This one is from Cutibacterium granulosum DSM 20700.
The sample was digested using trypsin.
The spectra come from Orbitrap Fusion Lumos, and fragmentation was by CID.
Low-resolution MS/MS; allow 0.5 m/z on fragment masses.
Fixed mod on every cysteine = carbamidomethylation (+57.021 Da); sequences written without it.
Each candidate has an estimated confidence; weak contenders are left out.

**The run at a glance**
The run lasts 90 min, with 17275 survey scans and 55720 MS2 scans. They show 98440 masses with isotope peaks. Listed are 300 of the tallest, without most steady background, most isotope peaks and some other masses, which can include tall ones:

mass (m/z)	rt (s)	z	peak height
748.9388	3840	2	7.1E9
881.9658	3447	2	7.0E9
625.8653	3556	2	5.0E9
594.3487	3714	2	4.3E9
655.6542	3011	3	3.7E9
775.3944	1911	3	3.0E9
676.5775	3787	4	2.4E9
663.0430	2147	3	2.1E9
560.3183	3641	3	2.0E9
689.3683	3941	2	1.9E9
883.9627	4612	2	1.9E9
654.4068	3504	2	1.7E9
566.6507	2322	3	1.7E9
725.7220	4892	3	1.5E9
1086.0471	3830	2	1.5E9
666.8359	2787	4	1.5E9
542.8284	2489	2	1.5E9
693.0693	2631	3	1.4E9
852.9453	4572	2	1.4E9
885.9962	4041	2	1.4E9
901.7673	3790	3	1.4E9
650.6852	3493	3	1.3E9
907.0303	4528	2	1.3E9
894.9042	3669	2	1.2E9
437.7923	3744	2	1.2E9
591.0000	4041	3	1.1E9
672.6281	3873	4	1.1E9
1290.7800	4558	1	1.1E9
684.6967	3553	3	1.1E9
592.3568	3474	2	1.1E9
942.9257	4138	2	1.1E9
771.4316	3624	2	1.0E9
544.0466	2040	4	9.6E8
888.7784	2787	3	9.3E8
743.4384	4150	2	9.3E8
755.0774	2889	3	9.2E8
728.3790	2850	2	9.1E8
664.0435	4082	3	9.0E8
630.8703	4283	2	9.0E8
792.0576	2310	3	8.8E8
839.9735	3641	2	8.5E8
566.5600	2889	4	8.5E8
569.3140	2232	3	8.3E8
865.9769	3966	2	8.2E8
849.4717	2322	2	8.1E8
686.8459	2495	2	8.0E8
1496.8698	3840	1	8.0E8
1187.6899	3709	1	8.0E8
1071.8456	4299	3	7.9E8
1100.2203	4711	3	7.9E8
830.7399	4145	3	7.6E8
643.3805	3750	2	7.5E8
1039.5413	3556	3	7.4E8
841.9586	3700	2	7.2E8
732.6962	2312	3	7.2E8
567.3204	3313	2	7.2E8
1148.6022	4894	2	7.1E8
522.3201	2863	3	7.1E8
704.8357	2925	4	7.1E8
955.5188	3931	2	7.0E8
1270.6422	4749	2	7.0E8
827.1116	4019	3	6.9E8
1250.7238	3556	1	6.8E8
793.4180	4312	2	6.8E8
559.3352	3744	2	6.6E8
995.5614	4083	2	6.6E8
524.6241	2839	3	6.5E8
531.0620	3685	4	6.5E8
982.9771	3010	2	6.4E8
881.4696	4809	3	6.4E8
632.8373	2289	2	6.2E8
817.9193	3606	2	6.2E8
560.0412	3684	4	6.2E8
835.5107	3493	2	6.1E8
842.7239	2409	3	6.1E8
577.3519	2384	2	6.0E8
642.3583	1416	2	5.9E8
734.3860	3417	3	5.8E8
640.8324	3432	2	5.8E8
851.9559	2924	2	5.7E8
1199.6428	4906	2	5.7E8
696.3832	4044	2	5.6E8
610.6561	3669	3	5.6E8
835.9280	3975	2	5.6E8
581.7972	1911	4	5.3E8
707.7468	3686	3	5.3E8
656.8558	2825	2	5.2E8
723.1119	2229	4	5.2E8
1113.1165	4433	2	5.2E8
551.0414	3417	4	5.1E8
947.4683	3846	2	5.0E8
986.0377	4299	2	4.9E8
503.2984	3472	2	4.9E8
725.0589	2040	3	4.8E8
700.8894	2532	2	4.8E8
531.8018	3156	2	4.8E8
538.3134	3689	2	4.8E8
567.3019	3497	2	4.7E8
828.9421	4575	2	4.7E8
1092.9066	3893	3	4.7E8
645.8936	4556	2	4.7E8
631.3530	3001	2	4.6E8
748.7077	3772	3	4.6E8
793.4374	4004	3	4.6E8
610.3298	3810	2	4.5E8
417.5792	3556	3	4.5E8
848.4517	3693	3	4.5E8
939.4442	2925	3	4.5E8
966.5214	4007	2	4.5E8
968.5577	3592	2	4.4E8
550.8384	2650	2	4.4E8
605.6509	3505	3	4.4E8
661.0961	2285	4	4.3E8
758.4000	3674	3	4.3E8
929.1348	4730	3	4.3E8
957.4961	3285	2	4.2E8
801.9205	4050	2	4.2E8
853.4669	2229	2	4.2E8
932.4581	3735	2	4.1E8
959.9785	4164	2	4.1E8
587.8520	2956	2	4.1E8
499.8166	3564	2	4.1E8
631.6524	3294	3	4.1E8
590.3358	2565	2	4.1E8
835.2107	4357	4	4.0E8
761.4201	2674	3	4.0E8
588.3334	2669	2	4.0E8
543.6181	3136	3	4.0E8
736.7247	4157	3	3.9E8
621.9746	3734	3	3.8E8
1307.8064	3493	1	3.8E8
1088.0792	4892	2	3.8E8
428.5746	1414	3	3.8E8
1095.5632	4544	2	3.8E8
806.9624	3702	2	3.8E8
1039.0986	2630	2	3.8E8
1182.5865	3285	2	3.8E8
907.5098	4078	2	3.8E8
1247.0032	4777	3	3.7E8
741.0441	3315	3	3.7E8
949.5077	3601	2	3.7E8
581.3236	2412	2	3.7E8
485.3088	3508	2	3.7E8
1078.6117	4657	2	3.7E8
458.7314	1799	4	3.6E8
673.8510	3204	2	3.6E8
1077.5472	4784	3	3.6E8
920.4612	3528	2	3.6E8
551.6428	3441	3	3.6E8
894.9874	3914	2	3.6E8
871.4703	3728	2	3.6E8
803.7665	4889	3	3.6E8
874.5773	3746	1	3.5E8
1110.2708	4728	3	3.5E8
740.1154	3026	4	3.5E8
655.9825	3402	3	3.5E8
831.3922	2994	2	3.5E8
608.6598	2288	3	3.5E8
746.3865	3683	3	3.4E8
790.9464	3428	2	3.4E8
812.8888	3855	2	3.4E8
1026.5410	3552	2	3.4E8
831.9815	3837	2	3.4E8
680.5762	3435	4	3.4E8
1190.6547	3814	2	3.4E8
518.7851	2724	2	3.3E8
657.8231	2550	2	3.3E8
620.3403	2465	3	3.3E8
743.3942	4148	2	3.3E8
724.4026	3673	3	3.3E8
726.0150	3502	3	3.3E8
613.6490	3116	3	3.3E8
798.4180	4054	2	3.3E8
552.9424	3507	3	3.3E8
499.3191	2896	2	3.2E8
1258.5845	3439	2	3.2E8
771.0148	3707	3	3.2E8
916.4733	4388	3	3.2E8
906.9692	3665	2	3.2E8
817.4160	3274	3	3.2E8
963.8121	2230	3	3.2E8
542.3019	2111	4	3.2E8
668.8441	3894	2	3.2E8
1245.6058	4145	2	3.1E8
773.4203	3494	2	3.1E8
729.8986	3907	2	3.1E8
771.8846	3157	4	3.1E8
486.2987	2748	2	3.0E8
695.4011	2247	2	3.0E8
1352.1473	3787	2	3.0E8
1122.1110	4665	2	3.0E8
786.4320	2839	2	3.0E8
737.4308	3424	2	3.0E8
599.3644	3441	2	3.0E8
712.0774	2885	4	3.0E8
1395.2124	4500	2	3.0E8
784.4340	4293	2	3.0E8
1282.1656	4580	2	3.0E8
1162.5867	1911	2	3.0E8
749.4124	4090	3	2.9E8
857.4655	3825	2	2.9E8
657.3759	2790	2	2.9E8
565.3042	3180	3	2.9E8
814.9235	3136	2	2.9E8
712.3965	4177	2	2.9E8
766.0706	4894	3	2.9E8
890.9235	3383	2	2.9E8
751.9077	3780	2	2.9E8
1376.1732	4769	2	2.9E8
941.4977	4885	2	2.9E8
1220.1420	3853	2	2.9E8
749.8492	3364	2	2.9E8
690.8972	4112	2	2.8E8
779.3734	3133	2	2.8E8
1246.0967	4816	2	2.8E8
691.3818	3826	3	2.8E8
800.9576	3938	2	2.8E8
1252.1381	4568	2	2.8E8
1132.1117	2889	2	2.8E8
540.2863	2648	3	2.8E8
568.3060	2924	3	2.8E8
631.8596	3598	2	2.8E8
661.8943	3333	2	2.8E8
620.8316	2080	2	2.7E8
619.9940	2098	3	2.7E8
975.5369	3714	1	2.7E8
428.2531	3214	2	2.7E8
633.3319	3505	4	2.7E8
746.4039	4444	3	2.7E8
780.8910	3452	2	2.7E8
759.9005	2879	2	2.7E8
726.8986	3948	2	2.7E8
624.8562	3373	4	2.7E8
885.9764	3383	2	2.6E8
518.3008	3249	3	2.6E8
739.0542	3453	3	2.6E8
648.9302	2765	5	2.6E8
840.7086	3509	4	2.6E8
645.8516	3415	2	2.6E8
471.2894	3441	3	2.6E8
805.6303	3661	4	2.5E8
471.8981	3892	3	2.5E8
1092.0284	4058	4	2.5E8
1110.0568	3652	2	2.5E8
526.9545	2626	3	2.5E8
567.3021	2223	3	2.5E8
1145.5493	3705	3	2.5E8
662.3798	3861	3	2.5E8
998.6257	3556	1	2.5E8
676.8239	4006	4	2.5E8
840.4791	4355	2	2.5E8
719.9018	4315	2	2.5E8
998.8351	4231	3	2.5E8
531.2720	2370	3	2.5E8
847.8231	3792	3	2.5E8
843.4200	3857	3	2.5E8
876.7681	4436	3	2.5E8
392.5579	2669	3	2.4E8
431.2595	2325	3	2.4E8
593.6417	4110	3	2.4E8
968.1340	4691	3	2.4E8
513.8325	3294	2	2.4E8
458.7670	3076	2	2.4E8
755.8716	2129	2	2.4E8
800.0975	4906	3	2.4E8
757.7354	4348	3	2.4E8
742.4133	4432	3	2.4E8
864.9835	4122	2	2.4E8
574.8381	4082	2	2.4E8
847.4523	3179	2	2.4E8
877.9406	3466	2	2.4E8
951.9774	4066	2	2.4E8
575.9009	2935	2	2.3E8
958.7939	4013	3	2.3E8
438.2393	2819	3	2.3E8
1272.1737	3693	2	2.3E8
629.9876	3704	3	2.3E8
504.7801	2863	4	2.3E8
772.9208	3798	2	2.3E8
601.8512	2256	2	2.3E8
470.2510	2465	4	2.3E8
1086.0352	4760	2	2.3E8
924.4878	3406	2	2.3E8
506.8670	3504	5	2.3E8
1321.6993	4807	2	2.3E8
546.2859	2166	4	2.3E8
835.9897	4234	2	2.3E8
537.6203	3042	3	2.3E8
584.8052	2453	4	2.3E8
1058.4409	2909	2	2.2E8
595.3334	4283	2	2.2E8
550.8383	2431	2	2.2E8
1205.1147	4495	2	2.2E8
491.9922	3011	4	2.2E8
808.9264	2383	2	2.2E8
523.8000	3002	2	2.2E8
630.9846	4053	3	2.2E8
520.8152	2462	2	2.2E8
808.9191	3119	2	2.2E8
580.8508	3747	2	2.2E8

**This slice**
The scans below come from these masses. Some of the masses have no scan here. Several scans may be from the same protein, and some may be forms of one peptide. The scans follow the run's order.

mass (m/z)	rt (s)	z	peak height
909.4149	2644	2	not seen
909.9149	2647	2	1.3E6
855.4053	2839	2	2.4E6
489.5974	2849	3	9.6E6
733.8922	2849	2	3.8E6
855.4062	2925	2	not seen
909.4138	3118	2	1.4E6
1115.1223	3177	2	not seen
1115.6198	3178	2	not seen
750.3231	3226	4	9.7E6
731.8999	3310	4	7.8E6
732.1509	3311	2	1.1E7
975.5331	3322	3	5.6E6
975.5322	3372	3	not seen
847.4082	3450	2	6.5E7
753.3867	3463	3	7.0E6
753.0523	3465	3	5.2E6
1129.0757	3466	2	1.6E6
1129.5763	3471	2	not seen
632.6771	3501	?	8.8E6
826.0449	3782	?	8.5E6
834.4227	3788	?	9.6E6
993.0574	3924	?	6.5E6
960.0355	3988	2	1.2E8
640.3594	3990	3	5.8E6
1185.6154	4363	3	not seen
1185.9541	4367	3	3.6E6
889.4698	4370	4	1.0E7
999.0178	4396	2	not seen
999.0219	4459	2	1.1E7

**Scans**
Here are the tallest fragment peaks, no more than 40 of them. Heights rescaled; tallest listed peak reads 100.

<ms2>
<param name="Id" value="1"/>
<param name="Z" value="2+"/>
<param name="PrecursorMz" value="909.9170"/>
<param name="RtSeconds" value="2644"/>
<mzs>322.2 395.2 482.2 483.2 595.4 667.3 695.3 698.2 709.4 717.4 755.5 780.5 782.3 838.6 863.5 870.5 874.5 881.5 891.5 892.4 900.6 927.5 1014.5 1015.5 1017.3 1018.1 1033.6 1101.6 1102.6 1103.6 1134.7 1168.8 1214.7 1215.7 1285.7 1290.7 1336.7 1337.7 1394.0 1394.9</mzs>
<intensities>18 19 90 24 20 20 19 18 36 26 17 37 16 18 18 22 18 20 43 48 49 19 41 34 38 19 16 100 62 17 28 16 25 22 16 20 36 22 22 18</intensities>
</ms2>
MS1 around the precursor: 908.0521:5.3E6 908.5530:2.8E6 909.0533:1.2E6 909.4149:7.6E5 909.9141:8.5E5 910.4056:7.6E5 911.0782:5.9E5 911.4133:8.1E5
Matched peaks: 395.2 = y3, 482.2 = y4, 483.2 = y4 13C, 595.4 = y5, 709.4 = y6, 717.4 = b7, 780.5 = y7, 863.5 = a9, 874.5 = b9-NH3, 891.5 = b9, 900.6 = p-H2O++, 927.5 = y8, 1014.5 = y9, 1101.6 = y10, 1102.6 = y10 13C, 1214.7 = y11, 1215.7 = y11 13C, 1285.7 = y12, 1336.7 = b13, 1337.7 = b13 13C
Proposed peptides:
#1 AQSMDALSSM[Oxidation]ANISGYR picked at isotope +1 [0.99]
From: NAD(P) transhydrogenase subunit alpha (L860_08065, A0A9X5LT28)

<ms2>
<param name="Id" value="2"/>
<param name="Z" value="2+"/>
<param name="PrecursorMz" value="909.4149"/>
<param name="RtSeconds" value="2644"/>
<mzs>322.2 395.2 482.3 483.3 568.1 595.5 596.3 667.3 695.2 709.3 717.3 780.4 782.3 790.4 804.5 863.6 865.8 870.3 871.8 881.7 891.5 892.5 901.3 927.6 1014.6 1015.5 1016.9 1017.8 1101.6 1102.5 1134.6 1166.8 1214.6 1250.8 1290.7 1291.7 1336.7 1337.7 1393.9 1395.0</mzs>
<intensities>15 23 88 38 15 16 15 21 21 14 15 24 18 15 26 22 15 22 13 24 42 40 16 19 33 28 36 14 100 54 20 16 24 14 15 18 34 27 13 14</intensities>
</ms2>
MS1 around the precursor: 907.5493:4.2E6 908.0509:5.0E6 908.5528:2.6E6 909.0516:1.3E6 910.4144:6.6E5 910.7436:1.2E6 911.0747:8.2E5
Matched peaks: 395.2 = y3, 482.3 = y4, 483.3 = y4 13C, 595.5 = y5, 709.3 = y6, 717.3 = b7, 780.4 = y7, 804.5 = b8, 891.5 = b9, 927.6 = y8, 1014.6 = y9, 1101.6 = y10, 1102.5 = y10 13C, 1214.6 = y11, 1336.7 = b13, 1337.7 = b13 13C
Proposed peptides:
#1 AQSMDALSSM[Oxidation]ANISGYR [0.99]
From: NAD(P) transhydrogenase subunit alpha (L860_08065, A0A9X5LT28)

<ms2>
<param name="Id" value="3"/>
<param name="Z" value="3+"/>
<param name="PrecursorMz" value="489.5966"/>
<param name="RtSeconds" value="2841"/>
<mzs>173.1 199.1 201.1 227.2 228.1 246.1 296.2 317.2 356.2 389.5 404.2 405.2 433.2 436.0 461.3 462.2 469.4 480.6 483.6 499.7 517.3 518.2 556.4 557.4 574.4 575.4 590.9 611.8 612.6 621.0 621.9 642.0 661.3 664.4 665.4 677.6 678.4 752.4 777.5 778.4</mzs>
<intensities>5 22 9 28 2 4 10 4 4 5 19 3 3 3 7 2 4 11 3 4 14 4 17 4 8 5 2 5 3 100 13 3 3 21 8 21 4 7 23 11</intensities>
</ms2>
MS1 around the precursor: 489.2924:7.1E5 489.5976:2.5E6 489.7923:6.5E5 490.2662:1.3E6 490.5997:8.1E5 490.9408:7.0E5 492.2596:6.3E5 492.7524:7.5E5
Matched peaks: 199.1 = a2, 227.2 = b2, 356.2 = b3, 436.0 = y7++, 469.4 = b4, 499.7 = y8++, 556.4 = y9++, 621.0 = y10++, 677.6 = y11++
Proposed peptides:
#1 ILELQSDHWIGR [0.98]
From: NUDIX family hydrolase (H641_09235, U1F894)

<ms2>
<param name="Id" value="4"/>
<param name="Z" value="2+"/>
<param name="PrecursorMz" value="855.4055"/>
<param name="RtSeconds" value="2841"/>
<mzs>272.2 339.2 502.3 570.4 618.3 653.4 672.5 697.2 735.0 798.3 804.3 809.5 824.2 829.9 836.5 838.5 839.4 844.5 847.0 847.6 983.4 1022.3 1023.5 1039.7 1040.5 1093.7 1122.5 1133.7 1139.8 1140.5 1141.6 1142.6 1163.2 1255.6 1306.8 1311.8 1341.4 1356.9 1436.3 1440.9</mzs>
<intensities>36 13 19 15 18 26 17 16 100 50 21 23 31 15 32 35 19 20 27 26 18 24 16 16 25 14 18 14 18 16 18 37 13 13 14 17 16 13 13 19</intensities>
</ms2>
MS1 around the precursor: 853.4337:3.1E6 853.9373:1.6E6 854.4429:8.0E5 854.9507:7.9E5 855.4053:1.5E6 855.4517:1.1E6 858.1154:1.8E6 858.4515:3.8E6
Matched peaks: 272.2 = y2, 502.3 = y4, 570.4 = b6, 653.4 = b7-H2O, 735.0 = y14++, 1093.7 = b11, 1122.5 = y10-H2O, 1140.5 = y10
Proposed peptides:
#1 LQSAGITGM[Oxidation]SMDMVPR [0.75]
#2 LQSAGITGMSM[Oxidation]DMVPR [0.15]
The site of the modification is ambiguous.
From: NAD(P) transhydrogenase subunit alpha (L860_08065, A0A9X5LT28)

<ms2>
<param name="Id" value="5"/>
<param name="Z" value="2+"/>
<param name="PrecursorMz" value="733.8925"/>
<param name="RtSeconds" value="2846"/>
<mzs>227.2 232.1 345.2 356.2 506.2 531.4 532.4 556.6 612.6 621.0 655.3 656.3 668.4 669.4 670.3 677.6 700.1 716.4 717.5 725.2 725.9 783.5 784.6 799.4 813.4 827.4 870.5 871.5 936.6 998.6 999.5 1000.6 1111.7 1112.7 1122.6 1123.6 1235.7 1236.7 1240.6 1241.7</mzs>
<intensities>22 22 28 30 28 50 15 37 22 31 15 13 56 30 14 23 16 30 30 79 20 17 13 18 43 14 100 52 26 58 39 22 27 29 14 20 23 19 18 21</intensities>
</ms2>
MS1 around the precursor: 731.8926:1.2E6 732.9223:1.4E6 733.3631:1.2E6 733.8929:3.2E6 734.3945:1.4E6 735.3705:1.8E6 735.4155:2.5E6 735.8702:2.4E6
Same neutral mass as scan 3, at another charge and at about the same time. Recurring here: scan 3's b2, b3, y9++, y10++ and y11++.
Matched peaks: 227.2 = b2, 232.1 = y2, 345.2 = y3, 356.2 = b3, 531.4 = y4, 532.4 = y4 13C, 556.6 = y9++, 621.0 = y10++, 668.4 = y5, 669.4 = y5 13C, 677.6 = y11++, 725.2 = p-H2O++, 783.5 = y6, 799.4 = b7, 870.5 = y7, 871.5 = y7 13C, 936.6 = b8, 998.6 = y8, 999.5 = y8 13C, 1111.7 = y9, 1122.6 = b9, 1235.7 = b10, 1236.7 = b10 13C, 1240.6 = y10
Proposed peptides:
#1 ILELQSDHWIGR [0.99]
From: NUDIX family hydrolase (H641_09235, U1F894)

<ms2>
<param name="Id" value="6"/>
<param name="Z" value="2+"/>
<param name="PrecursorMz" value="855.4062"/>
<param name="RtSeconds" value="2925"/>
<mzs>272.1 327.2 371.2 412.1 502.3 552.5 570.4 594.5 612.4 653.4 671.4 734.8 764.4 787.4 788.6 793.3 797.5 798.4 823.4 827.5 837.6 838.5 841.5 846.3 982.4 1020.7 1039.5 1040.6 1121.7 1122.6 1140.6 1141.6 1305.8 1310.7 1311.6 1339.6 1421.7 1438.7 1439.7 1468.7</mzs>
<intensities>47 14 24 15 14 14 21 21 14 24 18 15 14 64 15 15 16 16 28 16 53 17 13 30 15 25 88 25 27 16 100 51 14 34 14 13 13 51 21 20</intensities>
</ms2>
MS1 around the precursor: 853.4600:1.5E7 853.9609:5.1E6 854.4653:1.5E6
Matched peaks: 272.1 = y2, 371.2 = y3, 502.3 = y4, 552.5 = b6-H2O, 570.4 = b6, 653.4 = b7-H2O, 671.4 = b7, 734.8 = y14++, 764.4 = y6, 841.5 = b9-H2O, 846.3 = p-H2O++, 982.4 = y8, 1039.5 = y9, 1040.6 = y9 13C, 1140.6 = y10, 1141.6 = y10 13C, 1310.7 = y12, 1311.6 = y12 13C, 1339.6 = b13, 1421.7 = b14-NH3, 1438.7 = b14, 1439.7 = b14 13C, 1468.7 = y14
Proposed peptides:
#1 LQSAGITGMSM[Oxidation]DMVPR [0.90]
#2 LQSAGITGM[Oxidation]SMDMVPR [0.05]
The site of the modification is ambiguous.
From: NAD(P) transhydrogenase subunit alpha (L860_08065, A0A9X5LT28)

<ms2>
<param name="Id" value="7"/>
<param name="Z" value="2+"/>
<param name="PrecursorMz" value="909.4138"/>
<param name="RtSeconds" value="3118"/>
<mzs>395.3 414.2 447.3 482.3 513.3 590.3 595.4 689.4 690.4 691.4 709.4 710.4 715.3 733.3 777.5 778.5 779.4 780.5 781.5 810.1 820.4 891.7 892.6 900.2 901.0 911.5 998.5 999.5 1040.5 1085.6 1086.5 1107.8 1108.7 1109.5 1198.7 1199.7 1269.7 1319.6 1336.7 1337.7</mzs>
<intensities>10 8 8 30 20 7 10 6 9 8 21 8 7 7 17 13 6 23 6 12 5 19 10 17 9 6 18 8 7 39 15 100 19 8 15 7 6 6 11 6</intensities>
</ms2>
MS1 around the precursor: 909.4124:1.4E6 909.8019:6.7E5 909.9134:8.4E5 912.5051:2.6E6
The same precursor as scan 2, but 8 min later. A modification may sit on another residue here, which would move the fragments between the two sites. The peaks in common include scan 2's b13, y3, y4, y5, y6 and y7.
Matched peaks: 395.3 = y3, 447.3 = y8-H2O++, 482.3 = y4, 595.4 = y5, 709.4 = y6, 710.4 = y6 13C, 715.3 = b7-H2O, 733.3 = b7, 780.5 = y7, 781.5 = y7 13C, 810.1 = y15++, 820.4 = b8, 911.5 = y8, 998.5 = y9, 999.5 = y9 13C, 1085.6 = y10, 1086.5 = y10 13C, 1109.5 = b11, 1198.7 = y11, 1199.7 = y11 13C, 1269.7 = y12, 1319.6 = b13-NH3, 1336.7 = b13, 1337.7 = b13 13C
Proposed peptides:
#1 AQSM[Oxidation]DALSSMANISGYR [0.99]
From: NAD(P) transhydrogenase subunit alpha (L860_08065, A0A9X5LT28)

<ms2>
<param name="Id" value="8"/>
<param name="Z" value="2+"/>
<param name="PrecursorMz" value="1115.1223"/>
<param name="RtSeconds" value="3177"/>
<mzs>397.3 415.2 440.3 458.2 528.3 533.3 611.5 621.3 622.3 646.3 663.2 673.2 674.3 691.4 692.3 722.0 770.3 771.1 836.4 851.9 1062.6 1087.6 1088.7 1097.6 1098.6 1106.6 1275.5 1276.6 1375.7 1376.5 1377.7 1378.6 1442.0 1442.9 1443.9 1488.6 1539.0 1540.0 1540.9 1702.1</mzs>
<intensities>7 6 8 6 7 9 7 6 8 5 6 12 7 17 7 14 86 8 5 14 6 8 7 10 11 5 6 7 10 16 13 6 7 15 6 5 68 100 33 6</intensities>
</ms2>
Matched peaks: 397.3 = b4-H2O, 415.2 = b4, 528.3 = b5, 611.5 = y6, 663.2 = a6, 673.2 = y14++, 691.4 = b6, 692.3 = b6 13C, 770.3 = y16++ or b7-H2O, 851.9 = y17++, 1062.6 = b10-NH3, 1442.0 = y15, 1539.0 = y16, 1702.1 = y17
Proposed peptides:
#1 DGELLYPPPPVQVAAAPKPAAK [0.90]
From: NAD(P) transhydrogenase subunit alpha (L860_08065, A0A9X5LT28)

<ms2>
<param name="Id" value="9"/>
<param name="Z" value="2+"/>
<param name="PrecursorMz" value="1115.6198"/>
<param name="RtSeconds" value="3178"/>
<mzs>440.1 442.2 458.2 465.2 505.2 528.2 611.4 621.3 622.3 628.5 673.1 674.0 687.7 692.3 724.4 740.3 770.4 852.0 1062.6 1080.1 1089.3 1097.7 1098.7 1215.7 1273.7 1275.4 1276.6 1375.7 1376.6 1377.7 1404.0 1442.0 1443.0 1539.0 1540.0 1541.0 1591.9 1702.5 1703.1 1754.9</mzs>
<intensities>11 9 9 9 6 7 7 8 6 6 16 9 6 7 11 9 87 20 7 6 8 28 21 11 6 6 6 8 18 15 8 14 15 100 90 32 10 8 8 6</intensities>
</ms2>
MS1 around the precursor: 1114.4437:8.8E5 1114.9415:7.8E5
Matched peaks: 528.2 = b5, 611.4 = y6, 673.1 = y14++, 770.4 = b7-H2O or y16++, 852.0 = y17++, 1062.6 = b10-NH3, 1442.0 = y15, 1443.0 = y15 13C, 1539.0 = y16, 1540.0 = y16 13C
Proposed peptides:
#1 DGELLYPPPPVQVAAAPKPAAK picked at isotope +1 [0.55]
From: NAD(P) transhydrogenase subunit alpha (L860_08065, A0A9X5LT28), if the peptide is right

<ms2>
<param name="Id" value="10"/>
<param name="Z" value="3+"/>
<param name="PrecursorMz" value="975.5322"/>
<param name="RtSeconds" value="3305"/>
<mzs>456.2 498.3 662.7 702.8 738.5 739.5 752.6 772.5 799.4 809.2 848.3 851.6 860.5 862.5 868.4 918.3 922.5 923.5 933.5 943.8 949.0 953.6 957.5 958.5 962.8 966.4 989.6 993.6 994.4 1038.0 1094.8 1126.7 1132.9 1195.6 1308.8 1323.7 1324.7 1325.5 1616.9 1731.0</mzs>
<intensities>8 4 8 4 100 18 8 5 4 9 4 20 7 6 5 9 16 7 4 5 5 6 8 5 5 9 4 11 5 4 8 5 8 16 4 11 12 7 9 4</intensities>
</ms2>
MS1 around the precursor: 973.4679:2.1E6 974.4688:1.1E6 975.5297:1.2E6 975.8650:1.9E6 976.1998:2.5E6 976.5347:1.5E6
Matched peaks: 456.2 = y4, 738.5 = y7, 739.5 = y7 13C, 752.6 = b14++, 772.5 = b7-H2O, 809.2 = b15++, 851.6 = y8, 918.3 = b8, 922.5 = y9, 923.5 = y9 13C, 957.5 = b18-H2O++, 966.4 = b18++, 989.6 = b9, 993.6 = y10, 994.4 = y10 13C, 1094.8 = y11, 1132.9 = y22++, 1195.6 = y12, 1308.8 = y13, 1616.9 = b15
Proposed peptides:
#1 AAELYLEQAGKDDVIITTAAIPGKPSPR [0.90]
From: NAD(P) transhydrogenase subunit alpha (L860_08065, A0A9X5LT28)

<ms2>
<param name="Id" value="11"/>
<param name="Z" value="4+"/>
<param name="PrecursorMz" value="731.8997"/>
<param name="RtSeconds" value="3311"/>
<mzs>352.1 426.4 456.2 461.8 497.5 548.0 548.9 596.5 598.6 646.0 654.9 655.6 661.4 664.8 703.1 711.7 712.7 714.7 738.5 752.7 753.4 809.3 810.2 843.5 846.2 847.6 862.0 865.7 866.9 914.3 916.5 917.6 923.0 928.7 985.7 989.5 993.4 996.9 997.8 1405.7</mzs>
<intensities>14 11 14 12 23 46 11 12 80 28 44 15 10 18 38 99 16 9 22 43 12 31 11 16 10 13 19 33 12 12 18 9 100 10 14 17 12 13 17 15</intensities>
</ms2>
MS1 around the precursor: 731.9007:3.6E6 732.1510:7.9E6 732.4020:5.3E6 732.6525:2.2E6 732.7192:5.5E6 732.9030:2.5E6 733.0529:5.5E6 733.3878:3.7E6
Same neutral mass as scan 10, in a different charge state and at about the same time. The peaks in common include scan 10's b9, b14++, b15++, y4, y7 and y10.
Matched peaks: 426.4 = y8++, 456.2 = y4, 461.8 = y9++, 497.5 = y10++, 548.0 = y11++ or b5, 598.6 = y12++, 654.9 = y13++, 661.4 = b6, 703.1 = b13++, 711.7 = y14++, 738.5 = y7, 752.7 = b14++, 809.3 = b15++, 847.6 = y24+++, 865.7 = b16++, 916.5 = b17++, 989.5 = b9, 993.4 = y10
Proposed peptides:
#1 AAELYLEQAGKDDVIITTAAIPGKPSPR [0.99]
From: NAD(P) transhydrogenase subunit alpha (L860_08065, A0A9X5LT28)

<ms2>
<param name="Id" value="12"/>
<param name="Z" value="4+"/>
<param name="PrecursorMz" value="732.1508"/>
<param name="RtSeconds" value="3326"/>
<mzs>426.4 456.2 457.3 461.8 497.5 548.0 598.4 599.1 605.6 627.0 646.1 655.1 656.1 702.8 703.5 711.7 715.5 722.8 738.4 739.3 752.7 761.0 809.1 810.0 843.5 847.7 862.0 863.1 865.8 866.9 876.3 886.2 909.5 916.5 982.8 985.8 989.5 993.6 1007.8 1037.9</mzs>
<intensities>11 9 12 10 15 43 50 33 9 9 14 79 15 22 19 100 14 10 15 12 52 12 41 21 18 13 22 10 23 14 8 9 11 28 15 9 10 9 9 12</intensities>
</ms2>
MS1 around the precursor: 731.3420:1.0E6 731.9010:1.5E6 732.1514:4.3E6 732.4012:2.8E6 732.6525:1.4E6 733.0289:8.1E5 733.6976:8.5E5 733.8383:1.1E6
Matched peaks: 426.4 = y8++, 456.2 = y4, 461.8 = y9++, 497.5 = y10++, 548.0 = y11++ or b5, 598.4 = y12++, 655.1 = y13++, 711.7 = y14++, 738.4 = y7, 752.7 = b14++, 761.0 = y15++, 809.1 = b15++, 847.7 = y24+++, 865.8 = b16++, 876.3 = y17++, 989.5 = b9, 993.6 = y10, 1037.9 = b20++
Proposed peptides:
#1 AAELYLEQAGKDDVIITTAAIPGKPSPR picked at isotope +1 [0.95]
From: NAD(P) transhydrogenase subunit alpha (L860_08065, A0A9X5LT28)

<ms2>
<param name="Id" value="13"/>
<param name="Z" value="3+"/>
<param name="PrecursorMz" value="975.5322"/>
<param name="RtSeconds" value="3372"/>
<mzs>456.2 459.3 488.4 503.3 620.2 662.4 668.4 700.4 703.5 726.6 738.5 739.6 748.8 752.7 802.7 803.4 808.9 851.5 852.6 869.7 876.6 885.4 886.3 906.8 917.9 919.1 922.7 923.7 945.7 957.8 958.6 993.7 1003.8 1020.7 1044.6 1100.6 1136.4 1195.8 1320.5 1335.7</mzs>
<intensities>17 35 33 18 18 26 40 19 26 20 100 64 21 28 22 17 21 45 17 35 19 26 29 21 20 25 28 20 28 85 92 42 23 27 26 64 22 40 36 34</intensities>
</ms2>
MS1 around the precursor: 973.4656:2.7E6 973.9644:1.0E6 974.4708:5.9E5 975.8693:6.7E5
Same precursor as scan 10. Shared peaks include that scan's b15++, y4, y7, y8, y9, y10 and y12.
Matched peaks: 456.2 = y4, 738.5 = y7, 752.7 = b14++ or y15-NH3++, 808.9 = b15++, 851.5 = y8, 852.6 = y8 13C, 885.4 = y25+++ or b26+++, 917.9 = b27+++, 922.7 = y9, 923.7 = y9 13C, 957.8 = b18-H2O++, 993.7 = y10, 1195.8 = y12
Proposed peptides:
#1 AAELYLEQAGKDDVIITTAAIPGKPSPR [0.90]
From: NAD(P) transhydrogenase subunit alpha (L860_08065, A0A9X5LT28)

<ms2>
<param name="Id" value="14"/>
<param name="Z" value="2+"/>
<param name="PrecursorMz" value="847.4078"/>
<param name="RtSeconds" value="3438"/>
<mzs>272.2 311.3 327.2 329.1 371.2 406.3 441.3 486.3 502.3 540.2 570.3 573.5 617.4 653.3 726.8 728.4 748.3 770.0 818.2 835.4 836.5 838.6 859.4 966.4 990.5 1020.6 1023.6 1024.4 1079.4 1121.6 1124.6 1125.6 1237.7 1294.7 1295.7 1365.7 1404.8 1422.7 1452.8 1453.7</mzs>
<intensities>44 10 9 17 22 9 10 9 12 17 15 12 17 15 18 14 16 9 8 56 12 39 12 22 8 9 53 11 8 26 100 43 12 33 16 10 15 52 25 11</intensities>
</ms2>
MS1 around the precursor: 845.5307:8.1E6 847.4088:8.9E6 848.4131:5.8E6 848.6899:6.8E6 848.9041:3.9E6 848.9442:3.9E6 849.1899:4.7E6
Compared with scan 6, the neutral mass is about 16.00 Da lighter. The peaks in common include that scan's b6, y2, y3 and y4. Moved by the same mass: that scan's b14 to 1422.7, y6 to 748.3, y8 to 966.4, y9 to 1023.6, y10 to 1124.6.
Matched peaks: 272.2 = y2, 311.3 = b3-H2O, 329.1 = b3, 371.2 = y3, 502.3 = y4, 570.3 = b6, 617.4 = y5, 653.3 = b7-H2O, 726.8 = y14++, 728.4 = b8, 748.3 = y6, 835.4 = y7, 836.5 = y7 13C, 838.6 = p-H2O++, 859.4 = b9, 966.4 = y8, 1023.6 = y9, 1024.4 = y9 13C, 1124.6 = y10, 1125.6 = y10 13C, 1237.7 = y11, 1294.7 = y12, 1295.7 = y12 13C, 1365.7 = y13, 1422.7 = b14, 1452.8 = y14, 1453.7 = y14 13C
Proposed peptides:
#1 LQSAGITGMSMDMVPR [0.99]
From: NAD(P) transhydrogenase subunit alpha (L860_08065, A0A9X5LT28)

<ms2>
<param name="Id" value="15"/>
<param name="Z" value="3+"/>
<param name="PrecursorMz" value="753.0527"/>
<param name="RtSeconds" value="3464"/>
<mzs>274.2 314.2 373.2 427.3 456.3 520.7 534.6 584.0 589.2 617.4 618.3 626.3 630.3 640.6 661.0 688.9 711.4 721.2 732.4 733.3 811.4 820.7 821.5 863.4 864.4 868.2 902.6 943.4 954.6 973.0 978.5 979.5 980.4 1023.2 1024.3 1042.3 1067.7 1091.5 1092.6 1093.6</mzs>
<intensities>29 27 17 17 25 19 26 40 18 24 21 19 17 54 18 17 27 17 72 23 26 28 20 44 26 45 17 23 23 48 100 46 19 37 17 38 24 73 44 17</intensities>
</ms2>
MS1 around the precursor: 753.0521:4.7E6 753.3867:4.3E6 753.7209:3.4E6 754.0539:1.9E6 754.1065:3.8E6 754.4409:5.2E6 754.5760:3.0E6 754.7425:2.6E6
Matched peaks: 274.2 = y2, 314.2 = b3, 373.2 = y3, 534.6 = b10++, 584.0 = b11++, 617.4 = y5, 640.6 = b12++, 688.9 = b13-H2O++, 732.4 = y6, 733.3 = y6 13C, 863.4 = y7, 864.4 = y7 13C, 943.4 = b17++, 954.6 = b9, 978.5 = y8, 979.5 = y8 13C, 1023.2 = y18++, 1042.3 = b19++, 1067.7 = b10, 1091.5 = y9, 1092.6 = y9 13C
Proposed peptides:
#1 LVTPDKDGQIVLDMDDEVVR [0.99]
From: NAD(P) transhydrogenase subunit alpha (L860_08065, A0A9X5LT28)

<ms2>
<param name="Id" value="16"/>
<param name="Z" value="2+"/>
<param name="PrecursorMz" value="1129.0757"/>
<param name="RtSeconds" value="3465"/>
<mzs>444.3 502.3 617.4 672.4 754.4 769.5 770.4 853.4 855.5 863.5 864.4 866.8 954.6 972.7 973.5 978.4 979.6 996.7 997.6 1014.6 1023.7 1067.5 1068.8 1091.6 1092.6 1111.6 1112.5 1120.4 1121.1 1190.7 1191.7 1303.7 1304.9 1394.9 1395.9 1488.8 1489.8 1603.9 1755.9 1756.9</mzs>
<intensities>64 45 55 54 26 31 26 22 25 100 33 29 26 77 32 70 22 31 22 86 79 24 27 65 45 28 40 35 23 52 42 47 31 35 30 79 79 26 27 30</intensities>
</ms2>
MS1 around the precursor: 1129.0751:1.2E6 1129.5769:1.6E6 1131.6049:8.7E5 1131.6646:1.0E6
Same neutral mass as scan 15, at another charge and at about the same time. Recurring here: scan 15's b9, b10, y5, y7, y8 and y9.
Matched peaks: 502.3 = y4, 617.4 = y5, 769.5 = b7, 863.5 = y7, 864.4 = y7 13C, 866.8 = y15++, 954.6 = b9, 972.7 = y17++, 978.4 = y8, 979.6 = y8 13C, 1067.5 = b10, 1091.6 = y9, 1092.6 = y9 13C, 1120.4 = p-H2O++, 1190.7 = y10, 1191.7 = y10 13C, 1303.7 = y11, 1394.9 = b13, 1395.9 = b13 13C, 1488.8 = y13, 1489.8 = y13 13C, 1603.9 = y14, 1755.9 = b16, 1756.9 = b16 13C
Proposed peptides:
#1 LVTPDKDGQIVLDMDDEVVR [0.99]
From: NAD(P) transhydrogenase subunit alpha (L860_08065, A0A9X5LT28)

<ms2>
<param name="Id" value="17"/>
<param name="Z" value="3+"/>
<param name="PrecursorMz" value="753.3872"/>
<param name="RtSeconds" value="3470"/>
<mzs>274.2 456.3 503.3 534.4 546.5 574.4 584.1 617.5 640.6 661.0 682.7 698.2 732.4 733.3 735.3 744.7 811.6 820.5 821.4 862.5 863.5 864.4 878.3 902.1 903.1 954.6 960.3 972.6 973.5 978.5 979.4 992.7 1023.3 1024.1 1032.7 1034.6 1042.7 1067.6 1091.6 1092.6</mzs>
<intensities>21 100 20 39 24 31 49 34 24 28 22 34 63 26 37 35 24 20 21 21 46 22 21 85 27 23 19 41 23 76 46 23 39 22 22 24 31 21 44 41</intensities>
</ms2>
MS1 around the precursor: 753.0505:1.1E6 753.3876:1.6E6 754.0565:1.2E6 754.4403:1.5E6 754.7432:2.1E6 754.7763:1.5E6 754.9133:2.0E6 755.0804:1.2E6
Matched peaks: 274.2 = y2, 534.4 = b10++, 546.5 = y9++, 584.1 = b11++, 617.5 = y5, 640.6 = b12++, 682.7 = y18+++, 698.2 = b13++, 732.4 = y6, 733.3 = y6 13C, 821.4 = b15++, 863.5 = y7, 864.4 = y7 13C, 878.3 = b16++, 954.6 = b9, 972.6 = y17++, 978.5 = y8, 979.4 = y8 13C, 992.7 = b18++, 1023.3 = y18++, 1067.6 = b10, 1091.6 = y9
Proposed peptides:
#1 LVTPDKDGQIVLDMDDEVVR picked at isotope +1 [0.99]
From: NAD(P) transhydrogenase subunit alpha (L860_08065, A0A9X5LT28)

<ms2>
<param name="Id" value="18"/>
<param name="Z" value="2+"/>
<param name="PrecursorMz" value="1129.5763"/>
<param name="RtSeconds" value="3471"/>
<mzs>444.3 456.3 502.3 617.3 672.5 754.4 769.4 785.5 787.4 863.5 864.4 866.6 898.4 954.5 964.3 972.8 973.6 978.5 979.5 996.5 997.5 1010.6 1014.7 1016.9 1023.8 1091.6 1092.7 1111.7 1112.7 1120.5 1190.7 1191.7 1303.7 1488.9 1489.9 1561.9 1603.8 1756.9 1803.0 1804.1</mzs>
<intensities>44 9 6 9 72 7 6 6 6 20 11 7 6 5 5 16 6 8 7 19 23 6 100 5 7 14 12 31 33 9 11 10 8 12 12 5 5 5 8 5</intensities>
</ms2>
Matched peaks: 502.3 = y4, 617.3 = y5, 769.4 = b7, 863.5 = y7, 864.4 = y7 13C, 866.6 = y15++, 954.5 = b9, 972.8 = y17++, 978.5 = y8, 1091.6 = y9, 1092.7 = y9 13C, 1190.7 = y10, 1191.7 = y10 13C, 1303.7 = y11, 1488.9 = y13, 1489.9 = y13 13C, 1603.8 = y14
Proposed peptides:
#1 LVTPDKDGQIVLDMDDEVVR picked at isotope +1 [0.99]
From: NAD(P) transhydrogenase subunit alpha (L860_08065, A0A9X5LT28)

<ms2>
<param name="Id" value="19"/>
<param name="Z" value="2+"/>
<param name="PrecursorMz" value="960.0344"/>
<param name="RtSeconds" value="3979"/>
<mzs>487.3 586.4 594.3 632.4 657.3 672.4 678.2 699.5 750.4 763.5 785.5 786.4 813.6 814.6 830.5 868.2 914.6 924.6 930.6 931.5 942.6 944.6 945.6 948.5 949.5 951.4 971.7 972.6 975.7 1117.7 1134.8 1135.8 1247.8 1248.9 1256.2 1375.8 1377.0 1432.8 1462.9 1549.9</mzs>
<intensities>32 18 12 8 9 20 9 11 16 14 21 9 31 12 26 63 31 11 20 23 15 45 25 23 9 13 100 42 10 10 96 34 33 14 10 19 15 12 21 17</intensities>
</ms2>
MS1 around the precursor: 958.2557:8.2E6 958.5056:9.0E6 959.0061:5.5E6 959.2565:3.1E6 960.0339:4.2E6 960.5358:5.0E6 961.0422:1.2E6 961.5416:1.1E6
Matched peaks: 487.3 = y4, 586.4 = y5, 672.4 = b7, 699.5 = y6, 785.5 = b8, 786.4 = b8 13C, 813.6 = y7, 814.6 = y7 13C, 868.2 = y16++, 914.6 = y8, 930.6 = b9-H2O, 931.5 = b9-NH3, 948.5 = b9, 949.5 = b9 13C, 971.7 = y9, 972.6 = y9 13C, 1117.7 = y10-NH3, 1134.8 = y10, 1135.8 = y10 13C, 1247.8 = y11, 1248.9 = y11 13C, 1375.8 = y12, 1377.0 = y12 13C, 1432.8 = b14, 1462.9 = y13, 1549.9 = y14
Proposed peptides:
#1 LAGQSSQLYGTNLVNLLK [0.99]
From: NAD(P) transhydrogenase subunit alpha (L860_08065, A0A9X5LT28)

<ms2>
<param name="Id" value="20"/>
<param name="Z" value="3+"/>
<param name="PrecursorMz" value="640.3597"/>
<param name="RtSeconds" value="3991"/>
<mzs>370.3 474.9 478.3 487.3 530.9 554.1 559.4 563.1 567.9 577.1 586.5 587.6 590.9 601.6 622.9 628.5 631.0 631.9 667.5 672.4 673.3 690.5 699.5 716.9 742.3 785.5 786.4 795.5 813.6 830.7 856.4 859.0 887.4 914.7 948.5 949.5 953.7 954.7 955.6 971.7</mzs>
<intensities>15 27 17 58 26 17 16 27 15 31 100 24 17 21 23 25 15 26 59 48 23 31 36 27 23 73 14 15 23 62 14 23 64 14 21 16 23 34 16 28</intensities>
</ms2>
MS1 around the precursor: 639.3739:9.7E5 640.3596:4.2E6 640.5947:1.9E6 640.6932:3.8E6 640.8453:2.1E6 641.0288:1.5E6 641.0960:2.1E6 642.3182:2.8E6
The same neutral mass as scan 19, in a different charge state and at about the same time. Shared peaks include that scan's b8, b9, y4, y5, y6, y7, y8 and y9.
Matched peaks: 370.3 = b4, 474.9 = b9++, 487.3 = y4, 554.1 = b11++, 567.9 = y10++, 586.5 = y5, 587.6 = y5 13C, 667.5 = b13++, 672.4 = b7, 673.3 = b7 13C, 699.5 = y6, 716.9 = b14++, 785.5 = b8, 786.4 = b8 13C, 813.6 = y7, 830.7 = b16++, 887.4 = b17++, 914.7 = y8, 948.5 = b9, 971.7 = y9
Proposed peptides:
#1 LAGQSSQLYGTNLVNLLK [0.99]
From: NAD(P) transhydrogenase subunit alpha (L860_08065, A0A9X5LT28)

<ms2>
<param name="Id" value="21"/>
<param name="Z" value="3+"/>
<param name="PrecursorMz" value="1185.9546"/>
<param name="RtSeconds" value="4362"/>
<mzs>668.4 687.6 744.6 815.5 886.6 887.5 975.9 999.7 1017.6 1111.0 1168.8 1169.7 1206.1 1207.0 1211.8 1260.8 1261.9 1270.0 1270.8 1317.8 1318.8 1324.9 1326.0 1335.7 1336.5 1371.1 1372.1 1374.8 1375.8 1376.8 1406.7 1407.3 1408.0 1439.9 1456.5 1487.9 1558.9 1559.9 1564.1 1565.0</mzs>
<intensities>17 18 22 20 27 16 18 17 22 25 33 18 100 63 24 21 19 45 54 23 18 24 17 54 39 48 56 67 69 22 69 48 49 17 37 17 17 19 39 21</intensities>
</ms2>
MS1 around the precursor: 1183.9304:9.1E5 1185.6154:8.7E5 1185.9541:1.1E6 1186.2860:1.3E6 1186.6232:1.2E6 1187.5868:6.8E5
Matched peaks: 687.6 = y6, 744.6 = b7, 815.5 = b8, 886.6 = b9, 887.5 = b9 13C, 1017.6 = b10, 1111.0 = y33+++ or b23-H2O++, 1206.1 = y24++, 1270.0 = y25++, 1335.7 = y26++, 1371.1 = y27++, 1375.8 = y13, 1376.8 = y13 13C, 1406.7 = y28++, 1456.5 = y29++, 1559.9 = y15, 1564.1 = b31++
Proposed peptides:
#1 LITADMVAAMKPGSVIVDLAALGGGN[Deamidated]CELTRPGEK [0.30]
From: NAD(P) transhydrogenase subunit alpha (L860_08065, A0A9X5LT28), if the peptide is right

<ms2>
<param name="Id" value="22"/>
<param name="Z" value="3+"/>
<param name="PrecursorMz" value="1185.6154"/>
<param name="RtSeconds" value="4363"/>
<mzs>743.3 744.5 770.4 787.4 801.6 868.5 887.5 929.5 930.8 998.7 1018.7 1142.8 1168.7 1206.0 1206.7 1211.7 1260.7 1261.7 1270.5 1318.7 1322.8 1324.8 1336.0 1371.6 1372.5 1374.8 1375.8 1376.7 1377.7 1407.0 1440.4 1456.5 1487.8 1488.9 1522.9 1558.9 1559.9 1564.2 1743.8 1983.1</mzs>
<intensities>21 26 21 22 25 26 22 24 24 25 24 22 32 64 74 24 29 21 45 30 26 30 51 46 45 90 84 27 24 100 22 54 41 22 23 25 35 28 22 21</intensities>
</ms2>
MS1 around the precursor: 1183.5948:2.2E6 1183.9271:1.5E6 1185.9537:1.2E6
Matched peaks: 744.5 = b7, 868.5 = b9-H2O, 929.5 = y18++ or y8, 1206.0 = y24++, 1260.7 = y11, 1261.7 = y11 13C, 1374.8 = y13, 1375.8 = y13 13C, 1487.8 = y14, 1488.9 = y14 13C, 1558.9 = y15
Proposed peptides:
#1 LITADMVAAMKPGSVIVDLAALGGGNCELTRPGEK [0.60]
From: NAD(P) transhydrogenase subunit alpha (L860_08065, A0A9X5LT28), if the peptide is right

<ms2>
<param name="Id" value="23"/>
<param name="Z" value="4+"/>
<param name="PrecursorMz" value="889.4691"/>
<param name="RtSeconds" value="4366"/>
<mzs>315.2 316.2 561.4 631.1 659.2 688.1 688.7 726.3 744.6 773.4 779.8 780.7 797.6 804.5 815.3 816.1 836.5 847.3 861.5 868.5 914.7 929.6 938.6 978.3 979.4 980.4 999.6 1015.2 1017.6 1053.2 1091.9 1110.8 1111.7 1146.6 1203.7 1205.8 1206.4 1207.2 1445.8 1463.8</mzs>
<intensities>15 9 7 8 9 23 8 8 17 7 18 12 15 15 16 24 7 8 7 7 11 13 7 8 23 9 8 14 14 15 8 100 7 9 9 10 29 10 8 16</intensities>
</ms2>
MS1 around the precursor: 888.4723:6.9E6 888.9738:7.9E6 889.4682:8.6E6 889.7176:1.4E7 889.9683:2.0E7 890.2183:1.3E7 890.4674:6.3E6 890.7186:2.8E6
Matched peaks: 315.2 = y3-H2O, 631.1 = y11++, 688.1 = y13++, 726.3 = b7-H2O, 744.6 = b7, 797.6 = b8-H2O, 804.5 = y24+++, 847.3 = y25+++, 868.5 = b9-H2O, 929.6 = y8 or y18++, 979.4 = y19++, 1017.6 = b10, 1053.2 = y31+++, 1203.7 = y10, 1205.8 = y24++
Proposed peptides:
#1 LITADMVAAMKPGSVIVDLAALGGGNCELTRPGEK [0.90]
From: NAD(P) transhydrogenase subunit alpha (L860_08065, A0A9X5LT28)

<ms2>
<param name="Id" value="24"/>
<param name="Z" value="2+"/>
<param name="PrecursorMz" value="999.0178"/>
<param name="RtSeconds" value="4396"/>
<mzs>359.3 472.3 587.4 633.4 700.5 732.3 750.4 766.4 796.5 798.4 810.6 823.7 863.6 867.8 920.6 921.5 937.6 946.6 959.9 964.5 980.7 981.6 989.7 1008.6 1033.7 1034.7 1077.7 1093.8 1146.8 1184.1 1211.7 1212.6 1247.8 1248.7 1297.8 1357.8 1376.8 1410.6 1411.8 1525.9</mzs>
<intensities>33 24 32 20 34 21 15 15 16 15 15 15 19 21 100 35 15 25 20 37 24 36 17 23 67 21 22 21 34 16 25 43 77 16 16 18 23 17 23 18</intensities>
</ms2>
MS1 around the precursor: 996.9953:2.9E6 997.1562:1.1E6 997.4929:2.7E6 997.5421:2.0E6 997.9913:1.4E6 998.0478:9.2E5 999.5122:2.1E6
Matched peaks: 359.3 = y3, 472.3 = y4, 587.4 = y5, 633.4 = b6-H2O, 700.5 = y6, 732.3 = b7-H2O, 750.4 = b7, 863.6 = y7, 920.6 = y8, 921.5 = y8 13C, 946.6 = b9-H2O, 964.5 = b9, 1033.7 = y9, 1034.7 = y9 13C, 1077.7 = b10, 1146.8 = y10, 1247.8 = y11, 1248.7 = y11 13C, 1297.8 = b12, 1525.9 = b14
Proposed peptides:
#1 YVTDN[Deamidated]GVTIIGYIDLPSR [0.90]
From: NAD(P) transhydrogenase subunit alpha (L860_08065, A0A9X5LT28)

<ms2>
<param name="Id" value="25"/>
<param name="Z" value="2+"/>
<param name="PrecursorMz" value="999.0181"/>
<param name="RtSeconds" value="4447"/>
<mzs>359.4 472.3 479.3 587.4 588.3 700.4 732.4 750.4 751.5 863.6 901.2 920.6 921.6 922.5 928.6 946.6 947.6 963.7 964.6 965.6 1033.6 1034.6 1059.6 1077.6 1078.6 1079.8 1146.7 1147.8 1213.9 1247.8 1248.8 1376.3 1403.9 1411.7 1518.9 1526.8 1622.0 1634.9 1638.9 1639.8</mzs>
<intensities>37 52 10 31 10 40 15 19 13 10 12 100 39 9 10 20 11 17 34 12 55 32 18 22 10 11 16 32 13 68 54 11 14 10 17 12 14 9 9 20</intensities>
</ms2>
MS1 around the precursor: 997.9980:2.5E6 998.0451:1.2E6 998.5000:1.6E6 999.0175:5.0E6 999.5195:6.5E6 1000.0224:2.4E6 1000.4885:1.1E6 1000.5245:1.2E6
Same precursor as scan 24. Recurring here: scan 24's y4, y5, y6, y7, y8, y9, y10 and y11.
Matched peaks: 359.4 = y3, 472.3 = y4, 479.3 = b4, 587.4 = y5, 588.3 = y5 13C, 700.4 = y6, 732.4 = b7-H2O, 750.4 = b7, 863.6 = y7, 920.6 = y8, 921.6 = y8 13C, 946.6 = b9-H2O, 947.6 = b9-H2O 13C, 964.6 = b9, 965.6 = b9 13C, 1033.6 = y9, 1034.6 = y9 13C, 1059.6 = b10-H2O, 1077.6 = b10, 1078.6 = b10 13C, 1146.7 = y10, 1247.8 = y11, 1248.8 = y11 13C, 1403.9 = y13, 1518.9 = y14, 1622.0 = b15-NH3, 1638.9 = b15
Proposed peptides:
#1 YVTDN[Deamidated]GVTIIGYIDLPSR [0.98]
From: NAD(P) transhydrogenase subunit alpha (L860_08065, A0A9X5LT28)

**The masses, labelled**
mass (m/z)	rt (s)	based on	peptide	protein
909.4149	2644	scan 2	AQSMDALSSM[Oxidation]ANISGYR	NAD(P) transhydrogenase subunit alpha (A0A9X5LT28)
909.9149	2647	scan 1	AQSMDALSSM[Oxidation]ANISGYR picked at isotope +1	NAD(P) transhydrogenase subunit alpha (A0A9X5LT28)
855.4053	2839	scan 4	LQSAGITGM[Oxidation]SMDMVPR (site uncertain)	NAD(P) transhydrogenase subunit alpha (A0A9X5LT28)
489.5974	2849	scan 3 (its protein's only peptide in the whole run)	ILELQSDHWIGR	NUDIX family hydrolase (U1F894) (rests on one peptide)
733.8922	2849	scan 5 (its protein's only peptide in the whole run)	ILELQSDHWIGR	NUDIX family hydrolase (U1F894) (rests on one peptide)
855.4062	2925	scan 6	LQSAGITGMSM[Oxidation]DMVPR (site uncertain)	NAD(P) transhydrogenase subunit alpha (A0A9X5LT28)
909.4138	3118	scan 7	AQSM[Oxidation]DALSSMANISGYR	NAD(P) transhydrogenase subunit alpha (A0A9X5LT28)
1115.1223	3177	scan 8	DGELLYPPPPVQVAAAPKPAAK	NAD(P) transhydrogenase subunit alpha (A0A9X5LT28)
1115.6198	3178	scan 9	DGELLYPPPPVQVAAAPKPAAK picked at isotope +1 (uncertain)	NAD(P) transhydrogenase subunit alpha (A0A9X5LT28), if the peptide is right
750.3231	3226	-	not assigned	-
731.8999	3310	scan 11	AAELYLEQAGKDDVIITTAAIPGKPSPR	NAD(P) transhydrogenase subunit alpha (A0A9X5LT28)
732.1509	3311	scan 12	AAELYLEQAGKDDVIITTAAIPGKPSPR picked at isotope +1	NAD(P) transhydrogenase subunit alpha (A0A9X5LT28)
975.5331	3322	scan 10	AAELYLEQAGKDDVIITTAAIPGKPSPR	NAD(P) transhydrogenase subunit alpha (A0A9X5LT28)
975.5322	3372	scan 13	AAELYLEQAGKDDVIITTAAIPGKPSPR	NAD(P) transhydrogenase subunit alpha (A0A9X5LT28)
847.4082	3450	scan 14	LQSAGITGMSMDMVPR	NAD(P) transhydrogenase subunit alpha (A0A9X5LT28)
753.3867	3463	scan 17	LVTPDKDGQIVLDMDDEVVR picked at isotope +1	NAD(P) transhydrogenase subunit alpha (A0A9X5LT28)
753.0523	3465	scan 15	LVTPDKDGQIVLDMDDEVVR	NAD(P) transhydrogenase subunit alpha (A0A9X5LT28)
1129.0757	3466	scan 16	LVTPDKDGQIVLDMDDEVVR	NAD(P) transhydrogenase subunit alpha (A0A9X5LT28)
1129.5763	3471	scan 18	LVTPDKDGQIVLDMDDEVVR picked at isotope +1	NAD(P) transhydrogenase subunit alpha (A0A9X5LT28)
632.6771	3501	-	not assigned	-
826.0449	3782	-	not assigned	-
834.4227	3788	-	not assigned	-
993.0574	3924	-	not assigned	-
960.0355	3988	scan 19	LAGQSSQLYGTNLVNLLK	NAD(P) transhydrogenase subunit alpha (A0A9X5LT28)
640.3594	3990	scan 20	LAGQSSQLYGTNLVNLLK	NAD(P) transhydrogenase subunit alpha (A0A9X5LT28)
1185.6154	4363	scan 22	LITADMVAAMKPGSVIVDLAALGGGNCELTRPGEK (uncertain)	NAD(P) transhydrogenase subunit alpha (A0A9X5LT28), if the peptide is right
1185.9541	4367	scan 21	LITADMVAAMKPGSVIVDLAALGGGN[Deamidated]CELTRPGEK (only a guess)	NAD(P) transhydrogenase subunit alpha (A0A9X5LT28), if the peptide is right
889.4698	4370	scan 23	LITADMVAAMKPGSVIVDLAALGGGNCELTRPGEK	NAD(P) transhydrogenase subunit alpha (A0A9X5LT28)
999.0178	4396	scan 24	YVTDN[Deamidated]GVTIIGYIDLPSR	NAD(P) transhydrogenase subunit alpha (A0A9X5LT28)
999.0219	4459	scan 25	YVTDN[Deamidated]GVTIIGYIDLPSR	NAD(P) transhydrogenase subunit alpha (A0A9X5LT28)

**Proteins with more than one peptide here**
- Scans 1, 2, 4, 6, 7, 8, 10, 11, 12, 13, 14, 15, 16, 17, 18, 19, 20, 23, 24 and 25: 8 peptides of NAD(P) transhydrogenase subunit alpha (L860_08065, A0A9X5LT28). These scans cover residues 105-120, 124-140, 242-360 and 367-388 of its 515 residues. Scans 9, 21 and 22 may belong here too.